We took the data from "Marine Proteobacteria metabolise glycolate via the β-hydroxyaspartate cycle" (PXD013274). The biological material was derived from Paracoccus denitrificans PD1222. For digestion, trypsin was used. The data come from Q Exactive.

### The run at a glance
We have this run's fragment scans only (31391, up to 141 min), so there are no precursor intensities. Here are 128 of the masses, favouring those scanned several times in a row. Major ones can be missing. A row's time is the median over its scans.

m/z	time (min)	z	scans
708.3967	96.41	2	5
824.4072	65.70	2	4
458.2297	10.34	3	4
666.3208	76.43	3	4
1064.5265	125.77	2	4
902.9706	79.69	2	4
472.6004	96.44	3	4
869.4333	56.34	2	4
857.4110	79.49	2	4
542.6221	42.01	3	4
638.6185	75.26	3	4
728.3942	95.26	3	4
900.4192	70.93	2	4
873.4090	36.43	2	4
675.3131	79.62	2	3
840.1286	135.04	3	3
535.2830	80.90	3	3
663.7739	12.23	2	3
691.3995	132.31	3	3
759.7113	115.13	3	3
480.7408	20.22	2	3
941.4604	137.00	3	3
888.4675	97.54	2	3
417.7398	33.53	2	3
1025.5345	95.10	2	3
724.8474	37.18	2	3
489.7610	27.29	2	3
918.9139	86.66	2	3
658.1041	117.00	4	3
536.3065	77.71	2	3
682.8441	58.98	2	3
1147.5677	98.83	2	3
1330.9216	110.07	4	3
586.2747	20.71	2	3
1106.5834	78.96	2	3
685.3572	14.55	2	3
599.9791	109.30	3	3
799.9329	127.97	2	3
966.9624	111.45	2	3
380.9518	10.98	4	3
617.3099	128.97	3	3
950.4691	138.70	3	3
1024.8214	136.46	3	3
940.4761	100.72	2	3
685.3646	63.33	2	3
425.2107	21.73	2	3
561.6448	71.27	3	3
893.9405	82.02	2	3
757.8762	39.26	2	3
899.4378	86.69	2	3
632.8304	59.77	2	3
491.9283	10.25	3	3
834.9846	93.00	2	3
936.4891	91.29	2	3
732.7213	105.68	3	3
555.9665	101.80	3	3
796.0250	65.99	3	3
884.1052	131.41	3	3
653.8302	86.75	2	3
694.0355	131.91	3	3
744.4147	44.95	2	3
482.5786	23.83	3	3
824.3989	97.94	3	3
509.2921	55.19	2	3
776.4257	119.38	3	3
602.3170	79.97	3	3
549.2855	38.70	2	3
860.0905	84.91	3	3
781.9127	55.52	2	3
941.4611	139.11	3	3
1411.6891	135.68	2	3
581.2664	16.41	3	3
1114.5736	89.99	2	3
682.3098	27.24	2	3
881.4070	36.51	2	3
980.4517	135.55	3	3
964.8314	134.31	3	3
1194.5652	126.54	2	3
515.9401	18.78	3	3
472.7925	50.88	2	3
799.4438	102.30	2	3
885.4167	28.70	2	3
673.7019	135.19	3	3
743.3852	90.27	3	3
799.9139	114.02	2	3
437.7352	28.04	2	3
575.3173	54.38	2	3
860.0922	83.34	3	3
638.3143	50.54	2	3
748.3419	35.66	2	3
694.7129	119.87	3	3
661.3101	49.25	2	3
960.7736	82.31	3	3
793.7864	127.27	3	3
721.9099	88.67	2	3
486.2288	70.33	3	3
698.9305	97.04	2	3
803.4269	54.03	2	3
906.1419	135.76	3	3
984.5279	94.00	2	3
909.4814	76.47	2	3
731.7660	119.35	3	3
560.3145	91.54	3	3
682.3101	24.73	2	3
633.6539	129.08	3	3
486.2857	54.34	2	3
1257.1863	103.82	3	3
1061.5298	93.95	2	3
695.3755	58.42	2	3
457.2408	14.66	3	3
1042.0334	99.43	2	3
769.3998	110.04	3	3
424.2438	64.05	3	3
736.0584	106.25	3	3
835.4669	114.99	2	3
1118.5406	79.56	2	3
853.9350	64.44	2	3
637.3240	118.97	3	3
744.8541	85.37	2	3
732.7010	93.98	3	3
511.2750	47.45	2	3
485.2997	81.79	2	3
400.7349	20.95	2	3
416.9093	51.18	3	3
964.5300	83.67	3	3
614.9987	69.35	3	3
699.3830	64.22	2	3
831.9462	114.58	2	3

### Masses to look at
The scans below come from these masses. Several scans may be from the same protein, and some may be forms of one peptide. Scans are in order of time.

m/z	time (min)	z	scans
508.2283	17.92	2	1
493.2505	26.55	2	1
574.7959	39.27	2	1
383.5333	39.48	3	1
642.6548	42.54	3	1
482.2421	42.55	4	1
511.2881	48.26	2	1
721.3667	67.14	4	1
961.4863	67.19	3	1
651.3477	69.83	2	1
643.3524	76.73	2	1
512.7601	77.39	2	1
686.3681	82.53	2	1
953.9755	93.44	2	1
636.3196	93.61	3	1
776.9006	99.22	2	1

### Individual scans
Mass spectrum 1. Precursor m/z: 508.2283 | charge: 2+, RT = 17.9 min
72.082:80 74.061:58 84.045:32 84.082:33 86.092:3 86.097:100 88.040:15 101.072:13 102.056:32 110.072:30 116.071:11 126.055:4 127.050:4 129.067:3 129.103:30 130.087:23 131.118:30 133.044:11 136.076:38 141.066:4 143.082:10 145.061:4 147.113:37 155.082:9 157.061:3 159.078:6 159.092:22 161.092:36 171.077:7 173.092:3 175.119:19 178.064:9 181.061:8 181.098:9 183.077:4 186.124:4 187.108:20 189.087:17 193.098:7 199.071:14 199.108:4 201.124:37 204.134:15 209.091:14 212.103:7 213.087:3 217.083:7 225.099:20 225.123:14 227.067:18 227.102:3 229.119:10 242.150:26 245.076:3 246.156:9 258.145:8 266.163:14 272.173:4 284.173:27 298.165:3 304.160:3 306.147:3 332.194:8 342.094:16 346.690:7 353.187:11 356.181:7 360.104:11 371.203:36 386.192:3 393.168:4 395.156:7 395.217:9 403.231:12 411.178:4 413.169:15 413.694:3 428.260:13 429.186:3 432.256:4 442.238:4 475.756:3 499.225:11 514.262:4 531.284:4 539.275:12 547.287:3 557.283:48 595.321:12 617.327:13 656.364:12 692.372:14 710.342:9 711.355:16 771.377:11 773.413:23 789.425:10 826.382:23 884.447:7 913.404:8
Candidate: EDDVWSHK
Estimated probability: 99%
Ions assigned: 72.082: immonium V; 84.045: immonium E-H2O; 84.082: immonium K-NH3; 88.040: immonium D; 102.056: a1; 110.072: immonium H; 129.103: y1-H2O; 130.087: y1-NH3; 147.113: y1; 159.092: immonium W; 217.083: a2; 227.067: b2-H2O; 245.076: b2; 266.163: y2-H2O; 284.173: y2; 342.094: b3-H2O; 360.104: b3; 371.203: y3; 386.192: y6++; 393.168: int WSH-H2O; 411.178: int WSH; 499.225: prec-H2O++; 539.275: y4-H2O; 557.283: y4; 771.377: y6

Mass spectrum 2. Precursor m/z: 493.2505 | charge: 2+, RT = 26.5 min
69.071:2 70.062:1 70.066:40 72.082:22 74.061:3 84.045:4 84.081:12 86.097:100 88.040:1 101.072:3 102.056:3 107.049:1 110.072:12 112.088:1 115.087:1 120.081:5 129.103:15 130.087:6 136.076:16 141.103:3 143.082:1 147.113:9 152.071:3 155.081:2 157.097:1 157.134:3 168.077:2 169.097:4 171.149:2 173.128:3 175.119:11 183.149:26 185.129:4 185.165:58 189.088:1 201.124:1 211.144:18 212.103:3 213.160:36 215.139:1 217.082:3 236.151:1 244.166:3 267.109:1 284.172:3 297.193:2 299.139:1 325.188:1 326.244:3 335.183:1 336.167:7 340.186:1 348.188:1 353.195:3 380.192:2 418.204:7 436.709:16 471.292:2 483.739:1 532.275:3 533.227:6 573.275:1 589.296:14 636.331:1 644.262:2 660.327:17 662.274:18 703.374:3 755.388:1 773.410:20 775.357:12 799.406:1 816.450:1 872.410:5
Candidate: LPIEDAGDR
Estimated probability: 80%
Could also be: IPLEDAGDR (20%)
Ions assigned for the leading candidate: 70.066: immonium P; 84.045: immonium E-H2O; 86.097: immonium L/I; 88.040: immonium D; 102.056: immonium E; 112.088: immonium R-NH3; 175.119: y1; 183.149: a2; 211.144: b2; 340.186: int PIE; 418.204: y4; 436.709: y8++; 533.227: y5; 644.262: y6-H2O; 662.274: y6; 775.357: y7; 872.410: y8
Looks chimeric with: IVIAGPSGSGK (2+, m/z 493.29): 147.113: y1; 213.160: b2; 326.244: b3; 348.188: y4; 532.275: y6; 589.296: y7; 660.327: y8; 773.410: y9

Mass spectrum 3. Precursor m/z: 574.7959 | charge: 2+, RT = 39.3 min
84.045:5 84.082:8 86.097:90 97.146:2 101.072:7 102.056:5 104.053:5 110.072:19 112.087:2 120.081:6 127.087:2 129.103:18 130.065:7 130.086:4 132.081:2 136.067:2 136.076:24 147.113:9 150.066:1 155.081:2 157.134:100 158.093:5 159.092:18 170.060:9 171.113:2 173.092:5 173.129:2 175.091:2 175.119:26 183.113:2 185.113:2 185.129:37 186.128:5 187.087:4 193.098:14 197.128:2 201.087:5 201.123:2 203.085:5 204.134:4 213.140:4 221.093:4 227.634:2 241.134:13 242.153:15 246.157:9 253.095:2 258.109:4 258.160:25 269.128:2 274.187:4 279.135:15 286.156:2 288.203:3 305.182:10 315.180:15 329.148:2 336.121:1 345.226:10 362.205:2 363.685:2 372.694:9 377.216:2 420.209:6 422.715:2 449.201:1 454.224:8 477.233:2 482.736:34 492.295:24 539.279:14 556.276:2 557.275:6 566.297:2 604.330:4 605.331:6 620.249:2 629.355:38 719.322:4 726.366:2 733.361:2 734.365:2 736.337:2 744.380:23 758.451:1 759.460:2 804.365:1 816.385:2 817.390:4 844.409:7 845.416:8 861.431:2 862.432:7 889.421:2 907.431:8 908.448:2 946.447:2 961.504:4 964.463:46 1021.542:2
Candidate: ALGYDHFVAR
Estimated probability: 99%
Ions assigned: 86.097: immonium L/I; 110.072: immonium H; 112.087: immonium R-NH3; 120.081: immonium F; 136.076: immonium Y; 157.134: a2; 158.093: y1-NH3; 171.113: int LG; 175.119: y1; 185.129: b2; 193.098: int GY-CO; 221.093: int GY; 242.153: b3; 246.157: y2; 253.095: int DH; 315.180: y5++; 329.148: b6++; 336.121: int GYD; 345.226: y3; 363.685: y6-H2O++; 372.694: y6++; 449.201: int LGYD; 454.224: y7++; 482.736: y8++; 492.295: y4; 539.279: y9++; 629.355: y5; 726.366: y6-H2O; 744.380: y6; 804.365: b7; 889.421: y7-H2O; 907.431: y7; 946.447: y8-H2O; 964.463: y8

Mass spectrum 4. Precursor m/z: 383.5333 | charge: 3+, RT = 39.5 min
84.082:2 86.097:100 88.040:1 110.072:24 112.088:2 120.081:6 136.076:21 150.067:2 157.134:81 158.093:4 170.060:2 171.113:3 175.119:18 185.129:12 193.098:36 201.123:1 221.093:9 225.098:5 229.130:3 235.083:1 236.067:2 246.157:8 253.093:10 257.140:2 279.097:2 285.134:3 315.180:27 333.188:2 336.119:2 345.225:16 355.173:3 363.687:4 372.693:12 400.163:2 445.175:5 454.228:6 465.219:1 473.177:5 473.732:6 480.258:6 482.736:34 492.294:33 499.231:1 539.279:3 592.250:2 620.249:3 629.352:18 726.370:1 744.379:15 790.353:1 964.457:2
The same neutral mass as scan 3, at another charge and at about the same time. Shared peaks include that scan's y5, y5++, y6, y6++, y7++, y8, y8++ and y9++.
Candidate: ALGYDHFVAR
Estimated probability: 99%
Ions assigned: 86.097: immonium L/I; 88.040: immonium D; 110.072: immonium H; 112.088: immonium R-NH3; 120.081: immonium F; 136.076: immonium Y; 157.134: a2; 158.093: y1-NH3; 171.113: int LG; 175.119: y1; 185.129: b2; 193.098: int GY-CO; 221.093: int GY; 225.098: int DH-CO; 229.130: y2-NH3; 246.157: y2; 253.093: int DH; 257.140: int HF-CO; 279.097: int YD; 285.134: int HF; 315.180: y5++; 336.119: int GYD; 345.225: y3; 363.687: y6-H2O++; 372.693: y6++; 400.163: int DHF; 454.228: y7++; 473.177: int GYDH; 473.732: y8-H2O++; 482.736: y8++; 492.294: y4; 499.231: int DHFV; 539.279: y9++; 629.352: y5; 726.370: y6-H2O; 744.379: y6; 964.457: y8

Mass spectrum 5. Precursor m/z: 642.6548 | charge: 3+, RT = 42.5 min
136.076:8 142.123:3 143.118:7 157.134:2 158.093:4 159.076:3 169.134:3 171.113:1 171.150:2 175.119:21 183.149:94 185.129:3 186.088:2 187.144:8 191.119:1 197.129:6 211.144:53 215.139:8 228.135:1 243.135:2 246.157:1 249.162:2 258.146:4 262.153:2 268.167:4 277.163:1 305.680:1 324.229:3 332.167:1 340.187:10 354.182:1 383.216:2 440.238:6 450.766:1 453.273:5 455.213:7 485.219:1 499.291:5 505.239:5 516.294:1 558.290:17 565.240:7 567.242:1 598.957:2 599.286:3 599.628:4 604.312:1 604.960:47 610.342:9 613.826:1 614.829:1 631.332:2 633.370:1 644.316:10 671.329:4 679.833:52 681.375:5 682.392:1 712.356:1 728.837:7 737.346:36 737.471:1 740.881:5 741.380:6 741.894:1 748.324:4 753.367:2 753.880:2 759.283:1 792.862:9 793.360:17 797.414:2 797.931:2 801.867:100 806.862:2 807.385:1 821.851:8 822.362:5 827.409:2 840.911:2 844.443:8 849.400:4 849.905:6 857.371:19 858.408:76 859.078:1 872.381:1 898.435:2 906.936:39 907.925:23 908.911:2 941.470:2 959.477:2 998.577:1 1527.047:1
Candidate: LPIEDAGDRDYAGLGHAR
Estimated probability: 99%
Ions assigned: 136.076: immonium Y; 143.118: int GL-CO; 158.093: y1-NH3; 171.113: int GL; 175.119: y1; 183.149: a2; 211.144: b2; 215.139: int IE-CO; 228.135: int GLG; 243.135: int IE; 246.157: y2; 277.163: y5++; 324.229: b3; 340.187: int PIE; 383.216: y3; 440.238: y4; 453.273: b4; 455.213: int PIED; 558.290: y10++; 604.960: y17+++; 610.342: y6; 644.316: y12++; 679.833: y13++; 681.375: y7; 728.837: y14-NH3++; 737.346: y14++; 792.862: y15-H2O++; 793.360: y15-H2O++ iso1; 801.867: y15++; 840.911: b16++; 844.443: y8; 849.400: y16-H2O++; 849.905: y16-H2O++ iso1; 858.408: y16++; 906.936: y17++; 959.477: y9

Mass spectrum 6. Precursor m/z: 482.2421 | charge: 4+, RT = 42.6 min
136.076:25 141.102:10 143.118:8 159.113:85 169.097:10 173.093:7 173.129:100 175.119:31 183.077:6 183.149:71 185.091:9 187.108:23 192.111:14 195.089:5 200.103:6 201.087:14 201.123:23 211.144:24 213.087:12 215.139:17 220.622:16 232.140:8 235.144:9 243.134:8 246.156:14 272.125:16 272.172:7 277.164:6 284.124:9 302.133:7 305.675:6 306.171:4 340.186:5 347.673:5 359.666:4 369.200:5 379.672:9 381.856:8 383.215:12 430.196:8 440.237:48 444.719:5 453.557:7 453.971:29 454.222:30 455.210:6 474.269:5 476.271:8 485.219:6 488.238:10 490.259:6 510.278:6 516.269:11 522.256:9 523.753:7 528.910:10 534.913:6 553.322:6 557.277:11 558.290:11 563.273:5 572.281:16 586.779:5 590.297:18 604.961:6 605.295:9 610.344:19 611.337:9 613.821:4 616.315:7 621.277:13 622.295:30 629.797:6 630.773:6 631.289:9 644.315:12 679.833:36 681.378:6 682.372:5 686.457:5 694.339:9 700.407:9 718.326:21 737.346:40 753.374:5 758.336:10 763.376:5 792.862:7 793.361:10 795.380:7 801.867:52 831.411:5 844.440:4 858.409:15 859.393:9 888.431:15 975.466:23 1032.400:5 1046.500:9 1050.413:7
The same neutral mass as scan 5, in a different charge state and at about the same time. The peaks in common include scan 5's y8, y10++, y12++, y13++, y14++, y15++, y16++ and y17+++.
Candidate: LPIEDAGDRDYAGLGHAR
Estimated probability: 99%
Ions assigned: 136.076: immonium Y; 175.119: y1; 183.149: a2; 192.111: y3++; 211.144: b2; 220.622: y4++; 246.156: y2; 277.164: y5++; 305.675: y6++; 340.186: int PIE; 383.215: y3; 440.237: y4; 453.557: y13+++; 453.971: y17++++; 454.222: y17++++ iso1; 455.210: int PIED; 534.913: y15+++; 553.322: y5; 558.290: y10++; 604.961: y17+++; 605.295: y17+++ iso1; 610.344: y6; 644.315: y12++; 679.833: y13++; 681.378: y7; 737.346: y14++; 792.862: y15-H2O++; 793.361: y15-H2O++ iso1; 801.867: y15++; 844.440: y8; 858.409: y16++

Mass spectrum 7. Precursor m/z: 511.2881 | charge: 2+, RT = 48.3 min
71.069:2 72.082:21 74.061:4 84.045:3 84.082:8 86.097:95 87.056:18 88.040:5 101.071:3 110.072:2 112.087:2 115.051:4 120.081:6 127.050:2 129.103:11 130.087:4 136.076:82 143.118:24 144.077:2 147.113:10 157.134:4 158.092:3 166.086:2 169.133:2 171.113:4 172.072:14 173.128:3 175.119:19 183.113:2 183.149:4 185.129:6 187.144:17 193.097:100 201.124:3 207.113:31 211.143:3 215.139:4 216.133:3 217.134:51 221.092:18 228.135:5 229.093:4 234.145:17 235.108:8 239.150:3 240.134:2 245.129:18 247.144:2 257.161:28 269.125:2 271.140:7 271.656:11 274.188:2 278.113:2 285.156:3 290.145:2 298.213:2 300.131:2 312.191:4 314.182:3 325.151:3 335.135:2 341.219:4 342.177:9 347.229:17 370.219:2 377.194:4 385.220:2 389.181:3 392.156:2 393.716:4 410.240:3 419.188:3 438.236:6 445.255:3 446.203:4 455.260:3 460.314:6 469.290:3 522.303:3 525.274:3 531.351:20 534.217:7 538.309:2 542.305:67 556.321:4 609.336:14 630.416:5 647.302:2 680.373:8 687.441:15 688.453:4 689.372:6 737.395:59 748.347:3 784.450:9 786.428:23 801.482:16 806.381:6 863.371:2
Candidate: GYNGVAILSK
Estimated probability: 99%
Ions assigned: 72.082: immonium V; 84.082: immonium K-NH3; 86.097: immonium L/I; 87.056: immonium N; 129.103: y1-H2O; 130.087: y1-NH3; 136.076: immonium Y; 143.118: int VA-CO; 147.113: y1; 157.134: int AI-CO; 171.113: int VA; 173.128: int LS-CO; 183.113: int LS-H2O; 185.129: int AI; 193.097: a2; 201.124: int LS; 216.133: y2-H2O; 221.092: b2; 228.135: int GVA; 234.145: y2; 271.140: int NGV; 278.113: int YN; 298.213: int AIL; 335.135: b3; 341.219: int GVAI; 347.229: y3; 392.156: b4; 460.314: y4; 531.351: y5; 630.416: y6; 687.441: y7; 784.450: y8-NH3; 801.482: y8
Looks chimeric with: GGGIGASFTVR (2+, m/z 511.28): 115.051: b2; 172.072: b3; 175.119: y1; 274.188: y2; 285.156: b4; 342.177: b5; 522.303: y4; 609.336: y5; 680.373: y6; 737.395: y7

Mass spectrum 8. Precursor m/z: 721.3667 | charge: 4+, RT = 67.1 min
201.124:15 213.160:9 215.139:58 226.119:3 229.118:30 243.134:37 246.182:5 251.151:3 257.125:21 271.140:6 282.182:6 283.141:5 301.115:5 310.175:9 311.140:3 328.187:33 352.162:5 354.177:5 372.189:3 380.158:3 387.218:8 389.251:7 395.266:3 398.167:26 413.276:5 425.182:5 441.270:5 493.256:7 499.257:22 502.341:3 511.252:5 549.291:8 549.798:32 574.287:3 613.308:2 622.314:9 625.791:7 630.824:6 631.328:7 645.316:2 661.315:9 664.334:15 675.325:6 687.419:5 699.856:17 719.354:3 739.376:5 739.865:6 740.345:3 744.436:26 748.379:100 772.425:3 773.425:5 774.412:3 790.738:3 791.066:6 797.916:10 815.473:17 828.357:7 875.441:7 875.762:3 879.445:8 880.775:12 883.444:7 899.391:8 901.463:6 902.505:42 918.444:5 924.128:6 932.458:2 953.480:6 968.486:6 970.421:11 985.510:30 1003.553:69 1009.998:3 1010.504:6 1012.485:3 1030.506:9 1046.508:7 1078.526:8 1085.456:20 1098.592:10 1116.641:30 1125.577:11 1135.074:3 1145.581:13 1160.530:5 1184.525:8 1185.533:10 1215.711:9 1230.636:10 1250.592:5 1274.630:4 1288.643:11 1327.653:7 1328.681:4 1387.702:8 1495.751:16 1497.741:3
Candidate: LENGVTIHNFYVPAGGDIPDREQNVK
Estimated probability: 99%
Ions assigned: 201.124: int VT; 215.139: a2; 226.119: int PAG; 229.118: int DI; 243.134: b2; 246.182: y2; 251.151: int IH; 271.140: int NGV; 283.141: int PAGG; 301.115: int ENG; 311.140: int FY; 372.189: int NGVT; 387.218: y6++; 398.167: int PAGGD; 425.182: int NFY; 493.256: y8++; 499.257: y14+++; 511.252: int PAGGDI; 549.798: y9++; 664.334: y12++; 699.856: y13++; 719.354: y19+++; 739.376: y14-H2O++; 739.865: y14-NH3++; 748.379: y14++; 773.425: y6; 790.738: y21+++; 791.066: y21+++ iso1; 797.916: y15++; 879.445: y16++; 880.775: y24+++; 968.486: y8-NH3; 985.510: y8; 1009.998: y18++; 1010.504: y18++ iso1; 1046.508: b20-H2O++; 1078.526: y19++; 1098.592: y9; 1125.577: b10; 1135.074: y20++; 1288.643: b11; 1327.653: y12; 1387.702: b12; 1495.751: y14
Looks chimeric with: AGQVDAAEDFFDR (2+, m/z 720.82): 257.125: b3; 828.357: y6; 899.391: y7; 970.421: y8; 1085.456: y9; 1184.525: y10

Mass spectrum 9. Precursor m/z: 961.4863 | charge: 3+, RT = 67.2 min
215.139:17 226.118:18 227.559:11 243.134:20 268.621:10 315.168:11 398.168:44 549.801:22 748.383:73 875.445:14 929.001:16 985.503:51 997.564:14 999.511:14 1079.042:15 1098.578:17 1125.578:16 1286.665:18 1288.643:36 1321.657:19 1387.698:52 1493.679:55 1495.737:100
The same neutral mass as scan 8, in a different charge state and at about the same time. Recurring here: scan 8's b10, b11, b12, y8, y9, y9++, y14 and y14++.
Candidate: LENGVTIHNFYVPAGGDIPDREQNVK
Estimated probability: 60%
Could also be: another sequence or form (40%)
Ions assigned: 215.139: a2; 226.118: int PAG; 243.134: b2; 398.168: int PAGGD; 549.801: y9++; 748.383: y14++; 985.503: y8; 1098.578: y9; 1125.578: b10; 1288.643: b11; 1387.698: b12; 1495.737: y14

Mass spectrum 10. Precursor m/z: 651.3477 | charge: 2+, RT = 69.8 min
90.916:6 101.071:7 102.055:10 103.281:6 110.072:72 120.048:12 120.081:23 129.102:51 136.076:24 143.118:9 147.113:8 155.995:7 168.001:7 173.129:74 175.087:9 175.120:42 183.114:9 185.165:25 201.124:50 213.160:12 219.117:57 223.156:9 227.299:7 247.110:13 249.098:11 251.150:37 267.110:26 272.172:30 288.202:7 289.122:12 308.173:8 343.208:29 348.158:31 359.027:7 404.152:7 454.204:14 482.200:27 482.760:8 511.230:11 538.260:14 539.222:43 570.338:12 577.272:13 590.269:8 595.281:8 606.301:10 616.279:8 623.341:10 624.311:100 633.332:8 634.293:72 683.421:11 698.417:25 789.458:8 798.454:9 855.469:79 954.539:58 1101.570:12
Candidate: SIM[+15.9949]VGDLNIAPR
Estimated probability: 99%
Ions assigned: 173.129: a2; 175.120: y1; 183.114: b2-H2O; 201.124: b2; 272.172: y2; 343.208: y3; 348.158: b3; 570.338: y5; 683.421: y6; 798.454: y7; 855.469: y8; 954.539: y9; 1101.570: y10

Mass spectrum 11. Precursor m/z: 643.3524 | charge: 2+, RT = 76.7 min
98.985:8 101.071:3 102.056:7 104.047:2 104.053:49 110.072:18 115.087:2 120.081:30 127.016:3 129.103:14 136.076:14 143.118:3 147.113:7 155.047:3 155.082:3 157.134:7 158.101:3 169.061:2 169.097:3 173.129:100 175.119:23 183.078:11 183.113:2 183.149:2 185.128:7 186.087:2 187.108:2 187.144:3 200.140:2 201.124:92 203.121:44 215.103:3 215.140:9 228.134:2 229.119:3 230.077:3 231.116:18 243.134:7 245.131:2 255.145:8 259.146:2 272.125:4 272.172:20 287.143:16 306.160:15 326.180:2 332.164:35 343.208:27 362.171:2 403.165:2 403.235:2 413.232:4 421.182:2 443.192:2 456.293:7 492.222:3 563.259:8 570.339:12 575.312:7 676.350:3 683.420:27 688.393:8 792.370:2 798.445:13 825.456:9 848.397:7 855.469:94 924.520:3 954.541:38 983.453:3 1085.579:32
Compared with scan 10, the neutral mass is about 15.99 Da lighter. Shared peaks include scan 10's y1, y2, y3, y5, y6, y7, y8 and y9. Moved by the same mass: that scan's b3 to 332.164, y10 to 1085.579.
Candidate: SIMVGDLNIAPR
Estimated probability: 99%
Ions assigned: 104.053: immonium M; 157.134: int IA-CO; 169.097: int AP; 173.129: a2; 175.119: y1; 183.113: b2-H2O; 185.128: int IA; 200.140: int LN-CO; 201.124: b2; 203.121: int MV-CO; 228.134: int LN; 229.119: int DL; 231.116: int MV; 245.131: int IM; 255.145: y2-NH3; 272.125: int VGD; 272.172: y2; 326.180: y3-NH3; 332.164: b3; 343.208: y3; 403.165: int MVGD; 456.293: y4; 570.339: y5; 683.420: y6; 798.445: y7; 855.469: y8; 954.541: y9; 1085.579: y10

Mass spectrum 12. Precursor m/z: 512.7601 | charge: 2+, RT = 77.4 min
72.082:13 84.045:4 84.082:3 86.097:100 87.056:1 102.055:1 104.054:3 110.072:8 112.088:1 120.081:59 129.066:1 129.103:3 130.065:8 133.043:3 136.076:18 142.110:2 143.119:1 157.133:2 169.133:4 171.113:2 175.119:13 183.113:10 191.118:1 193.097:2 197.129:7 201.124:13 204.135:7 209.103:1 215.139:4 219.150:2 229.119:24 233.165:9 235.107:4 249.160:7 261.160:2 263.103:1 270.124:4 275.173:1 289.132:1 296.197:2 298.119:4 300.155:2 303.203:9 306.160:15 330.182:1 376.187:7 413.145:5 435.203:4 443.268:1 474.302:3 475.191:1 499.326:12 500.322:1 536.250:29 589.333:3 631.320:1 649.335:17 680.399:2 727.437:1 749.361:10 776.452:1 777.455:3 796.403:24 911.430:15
Candidate: LDFLTEMR
Estimated probability: 99%
Ions assigned: 84.045: immonium E-H2O; 86.097: immonium L/I; 102.055: immonium E; 104.054: immonium M; 112.088: immonium R-NH3; 120.081: immonium F; 175.119: y1; 197.129: int LT-H2O; 201.124: a2; 215.139: int LT; 229.119: b2; 233.165: int FL-CO; 235.107: int DF-CO; 261.160: int FL; 263.103: int DF; 289.132: y2-NH3; 306.160: y2; 376.187: b3; 435.203: y3; 536.250: y4; 631.320: y5-H2O; 649.335: y5; 796.403: y6; 911.430: y7

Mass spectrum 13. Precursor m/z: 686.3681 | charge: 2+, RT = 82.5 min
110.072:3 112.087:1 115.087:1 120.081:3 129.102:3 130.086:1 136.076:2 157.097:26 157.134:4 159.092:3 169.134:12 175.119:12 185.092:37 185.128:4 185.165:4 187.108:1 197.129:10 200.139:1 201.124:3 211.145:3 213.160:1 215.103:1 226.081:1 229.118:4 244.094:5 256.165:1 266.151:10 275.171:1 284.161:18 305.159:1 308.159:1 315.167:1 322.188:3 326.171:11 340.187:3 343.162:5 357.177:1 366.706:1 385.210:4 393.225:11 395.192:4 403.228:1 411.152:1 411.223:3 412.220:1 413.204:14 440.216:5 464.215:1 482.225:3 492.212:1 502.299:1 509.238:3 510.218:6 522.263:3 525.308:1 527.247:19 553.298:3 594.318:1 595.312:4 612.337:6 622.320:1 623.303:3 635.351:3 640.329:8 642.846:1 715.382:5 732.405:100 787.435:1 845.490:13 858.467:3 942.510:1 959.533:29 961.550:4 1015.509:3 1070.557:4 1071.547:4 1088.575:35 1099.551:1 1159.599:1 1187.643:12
Candidate: SPVENIPLEAFR
Estimated probability: 99%
Ions assigned: 112.087: immonium R-NH3; 120.081: immonium F; 157.097: a2; 169.134: int PV-CO; 175.119: y1; 185.092: b2; 197.129: int PV; 201.124: int VE-CO; 211.145: int IP; 226.081: int EN-H2O; 229.118: int VE; 244.094: int EN; 256.165: a3; 266.151: b3-H2O; 284.161: b3; 305.159: y2-NH3; 308.159: int PVE-H2O; 322.188: y2; 326.171: int PVE; 340.187: int PLE; 343.162: int VEN; 357.177: int ENI; 366.706: y6++; 385.210: a4; 393.225: y3; 395.192: b4-H2O; 411.223: int PLEA; 413.204: b4; 440.216: int PVEN; 509.238: b5-H2O; 510.218: b5-NH3; 522.263: y4; 527.247: b5; 553.298: int PVENI; 612.337: a6; 622.320: b6-H2O; 623.303: b6-NH3; 635.351: y5; 640.329: b6; 642.846: y11++; 715.382: y6-NH3; 732.405: y6; 845.490: y7; 942.510: y8-NH3; 959.533: y8; 1070.557: y9-H2O; 1071.547: y9-NH3; 1088.575: y9; 1187.643: y10

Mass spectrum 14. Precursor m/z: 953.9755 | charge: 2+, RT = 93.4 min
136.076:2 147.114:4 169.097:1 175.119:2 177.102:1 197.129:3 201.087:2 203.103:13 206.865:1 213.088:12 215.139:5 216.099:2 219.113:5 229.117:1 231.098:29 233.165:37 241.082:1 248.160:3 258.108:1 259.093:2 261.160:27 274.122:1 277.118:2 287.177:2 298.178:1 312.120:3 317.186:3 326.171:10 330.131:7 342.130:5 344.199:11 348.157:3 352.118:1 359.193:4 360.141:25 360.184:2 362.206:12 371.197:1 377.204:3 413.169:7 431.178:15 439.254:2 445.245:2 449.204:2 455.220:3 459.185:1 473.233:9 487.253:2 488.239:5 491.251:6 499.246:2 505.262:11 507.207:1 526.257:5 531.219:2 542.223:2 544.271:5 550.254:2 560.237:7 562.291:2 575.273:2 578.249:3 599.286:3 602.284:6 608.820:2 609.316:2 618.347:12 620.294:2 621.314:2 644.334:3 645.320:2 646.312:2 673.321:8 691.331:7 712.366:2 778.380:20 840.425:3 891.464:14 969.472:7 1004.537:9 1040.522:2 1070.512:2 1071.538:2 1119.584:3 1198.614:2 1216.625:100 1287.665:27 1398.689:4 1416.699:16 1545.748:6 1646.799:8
Candidate: FLTEEAPDILC[+57.0215]LQETK
Estimated probability: 99%
Ions assigned: 147.114: y1; 169.097: int AP; 197.129: int LT-H2O; 201.087: int EA; 203.103: int TE-CO; 213.088: int PD; 215.139: int LT; 229.117: int DI; 231.098: int TE; 233.165: a2; 241.082: int EE-H2O; 248.160: y2; 258.108: int QE; 259.093: int EE; 261.160: b2; 274.122: int LC[+57.0215]; 312.120: int EEA-H2O; 326.171: int PDI; 330.131: int EEA; 342.130: int TEE-H2O; 344.199: b3-H2O; 359.193: y3-H2O; 360.141: int TEE; 362.206: b3; 377.204: y3; 413.169: int EAPD; 431.178: int TEEA; 439.254: int PDIL; 487.253: y4-H2O; 488.239: y4-NH3; 491.251: b4; 505.262: y4; 599.286: int PDILC[+57.0215]; 602.284: b5-H2O; 608.820: y10++; 618.347: y5; 620.294: b5; 644.334: y11++; 673.321: b6-H2O; 691.331: b6; 712.366: int PDILC[+57.0215]L; 778.380: y6; 891.464: y7; 1004.537: y8; 1119.584: y9; 1198.614: y10-H2O; 1216.625: y10; 1287.665: y11; 1398.689: y12-H2O; 1416.699: y12; 1545.748: y13; 1646.799: y14

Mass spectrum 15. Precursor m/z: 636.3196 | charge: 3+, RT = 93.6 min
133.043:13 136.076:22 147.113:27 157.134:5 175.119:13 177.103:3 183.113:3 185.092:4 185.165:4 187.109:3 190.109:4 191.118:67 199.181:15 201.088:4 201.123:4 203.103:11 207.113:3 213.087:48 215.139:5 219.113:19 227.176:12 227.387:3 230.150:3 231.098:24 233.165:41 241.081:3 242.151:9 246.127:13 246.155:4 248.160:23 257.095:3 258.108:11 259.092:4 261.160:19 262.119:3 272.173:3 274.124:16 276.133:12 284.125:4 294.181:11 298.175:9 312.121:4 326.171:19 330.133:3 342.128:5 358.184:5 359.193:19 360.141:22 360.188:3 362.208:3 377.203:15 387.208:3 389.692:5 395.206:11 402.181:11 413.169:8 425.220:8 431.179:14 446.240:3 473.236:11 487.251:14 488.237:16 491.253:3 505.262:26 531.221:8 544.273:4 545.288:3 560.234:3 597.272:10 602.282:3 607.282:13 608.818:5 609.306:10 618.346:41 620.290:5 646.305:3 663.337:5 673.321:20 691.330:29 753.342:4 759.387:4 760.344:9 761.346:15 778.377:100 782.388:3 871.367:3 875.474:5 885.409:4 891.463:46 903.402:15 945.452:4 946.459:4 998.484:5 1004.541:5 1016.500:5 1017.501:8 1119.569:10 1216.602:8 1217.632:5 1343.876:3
The same neutral mass as scan 14, in a different charge state and at about the same time. Recurring here: scan 14's y3, y4, y5, y6, y7, y8, y9 and y10++.
Candidate: FLTEEAPDILC[+57.0215]LQETK
Estimated probability: 99%
Ions assigned: 133.043: immonium C(cam); 147.113: y1; 185.092: int PD-CO; 199.181: int IL-CO; 201.088: int EA; 203.103: int TE-CO; 213.087: int PD; 215.139: int LT; 227.176: int IL; 230.150: y2-H2O; 231.098: int TE; 233.165: a2; 241.081: int EE-H2O; 242.151: int LQ; 246.127: int LC[+57.0215]-CO; 248.160: y2; 258.108: int QE; 259.092: int EE; 261.160: b2; 274.124: int LC[+57.0215]; 284.125: int APD; 312.121: int EEA-H2O; 326.171: int PDI; 330.133: int EEA; 342.128: int TEE-H2O; 359.193: y3-H2O; 360.141: int TEE; 362.208: b3; 377.203: y3; 387.208: int ILC[+57.0215]; 389.692: y6++; 402.181: int C[+57.0215]LQ; 413.169: int EAPD; 431.179: int TEEA; 446.240: y7++; 473.236: b4-H2O; 487.251: y4-H2O; 488.237: y4-NH3; 491.253: b4; 505.262: y4; 531.221: int C[+57.0215]LQE; 602.282: b5-H2O; 608.818: y10++; 618.346: y5; 620.290: b5; 663.337: a6; 673.321: b6-H2O; 691.330: b6; 761.346: y6-NH3; 778.377: y6; 885.409: b8-H2O; 891.463: y7; 903.402: b8; 998.484: b9-H2O; 1004.541: y8; 1016.500: b9; 1119.569: y9

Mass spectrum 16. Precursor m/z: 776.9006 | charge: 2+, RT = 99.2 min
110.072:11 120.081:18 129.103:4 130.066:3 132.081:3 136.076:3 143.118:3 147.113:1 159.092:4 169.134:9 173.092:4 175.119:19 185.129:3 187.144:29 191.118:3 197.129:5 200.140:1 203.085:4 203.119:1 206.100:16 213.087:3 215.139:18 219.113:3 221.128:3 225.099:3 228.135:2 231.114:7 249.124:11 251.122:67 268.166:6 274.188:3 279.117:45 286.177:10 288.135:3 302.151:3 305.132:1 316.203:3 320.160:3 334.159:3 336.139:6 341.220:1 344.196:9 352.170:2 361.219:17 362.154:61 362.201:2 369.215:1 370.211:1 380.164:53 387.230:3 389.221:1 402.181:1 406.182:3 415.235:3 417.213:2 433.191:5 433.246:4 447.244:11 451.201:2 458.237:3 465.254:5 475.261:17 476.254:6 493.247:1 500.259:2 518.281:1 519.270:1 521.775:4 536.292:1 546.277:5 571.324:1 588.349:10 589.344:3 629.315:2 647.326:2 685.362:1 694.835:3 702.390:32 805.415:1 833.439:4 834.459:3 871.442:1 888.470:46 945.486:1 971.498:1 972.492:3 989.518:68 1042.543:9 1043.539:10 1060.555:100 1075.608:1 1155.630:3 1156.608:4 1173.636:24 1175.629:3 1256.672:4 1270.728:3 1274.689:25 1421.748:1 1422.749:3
Candidate: MFTIATWNINSVR
Estimated probability: 99%
Ions assigned: 120.081: immonium F; 159.092: immonium W; 173.092: int AT; 175.119: y1; 185.129: int IA; 187.144: int TI-CO; 197.129: int TI-H2O; 200.140: int NI-CO; 215.139: int TI; 221.128: int FT-CO; 228.135: int NI; 231.114: int FT-H2O; 249.124: int FT; 251.122: a2; 268.166: int TIA-H2O; 274.188: y2; 279.117: b2; 286.177: int TIA; 288.135: int TW; 344.196: y3-NH3; 352.170: a3; 361.219: y3; 362.154: b3-H2O; 380.164: b3; 433.246: int FTIA; 458.237: y4-NH3; 465.254: a4; 475.261: y4; 493.247: b4; 521.775: y9-H2O++; 546.277: b5-H2O; 571.324: y5-NH3; 588.349: y5; 647.326: b6-H2O; 685.362: y6-NH3; 702.390: y6; 871.442: y7-NH3; 888.470: y7; 971.498: y8-H2O; 972.492: y8-NH3; 989.518: y8; 1042.543: y9-H2O; 1043.539: y9-H2O iso1; 1060.555: y9; 1155.630: y10-H2O; 1156.608: y10-NH3; 1173.636: y10; 1256.672: y11-H2O; 1274.689: y11; 1421.748: y12

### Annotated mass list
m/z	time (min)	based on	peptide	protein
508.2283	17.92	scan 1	EDDVWSHK	Exodeoxyribonuclease III Xth (A1B4L8)
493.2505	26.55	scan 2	LPIEDAGDR (I or L uncertain)	Exodeoxyribonuclease III Xth (A1B4L8)
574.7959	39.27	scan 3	ALGYDHFVAR	Exodeoxyribonuclease III Xth (A1B4L8)
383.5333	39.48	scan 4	ALGYDHFVAR	Exodeoxyribonuclease III Xth (A1B4L8)
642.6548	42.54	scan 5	LPIEDAGDRDYAGLGHAR	Exodeoxyribonuclease III Xth (A1B4L8)
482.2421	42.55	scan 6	LPIEDAGDRDYAGLGHAR	Exodeoxyribonuclease III Xth (A1B4L8)
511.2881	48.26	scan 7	GYNGVAILSK	Exodeoxyribonuclease III Xth (A1B4L8)
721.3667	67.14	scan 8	LENGVTIHNFYVPAGGDIPDREQNVK	Exodeoxyribonuclease III Xth (A1B4L8)
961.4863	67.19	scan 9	LENGVTIHNFYVPAGGDIPDREQNVK (uncertain)	Exodeoxyribonuclease III Xth (A1B4L8), if the peptide is right
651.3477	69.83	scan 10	SIM[+15.9949]VGDLNIAPR	Exodeoxyribonuclease III Xth (A1B4L8)
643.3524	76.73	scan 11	SIMVGDLNIAPR	Exodeoxyribonuclease III Xth (A1B4L8)
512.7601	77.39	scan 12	LDFLTEMR	Exodeoxyribonuclease III Xth (A1B4L8)
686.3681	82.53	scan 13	SPVENIPLEAFR	Exodeoxyribonuclease III Xth (A1B4L8)
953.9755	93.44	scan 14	FLTEEAPDILC[+57.0215]LQETK	Exodeoxyribonuclease III Xth (A1B4L8)
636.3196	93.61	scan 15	FLTEEAPDILC[+57.0215]LQETK	Exodeoxyribonuclease III Xth (A1B4L8)
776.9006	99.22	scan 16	MFTIATWNINSVR	Exodeoxyribonuclease III Xth (A1B4L8)

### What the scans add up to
- Scans 1, 2, 3, 4, 5, 6, 7, 8, 10, 11, 12, 13, 14, 15 and 16: 11 peptides of Exodeoxyribonuclease III Xth (Pden_2372, A1B4L8). These scans cover residues 1-13, 22-59, 63-90, 96-121, 126-133 and 144-163 of its 261 residues. Scan 9 may belong here too.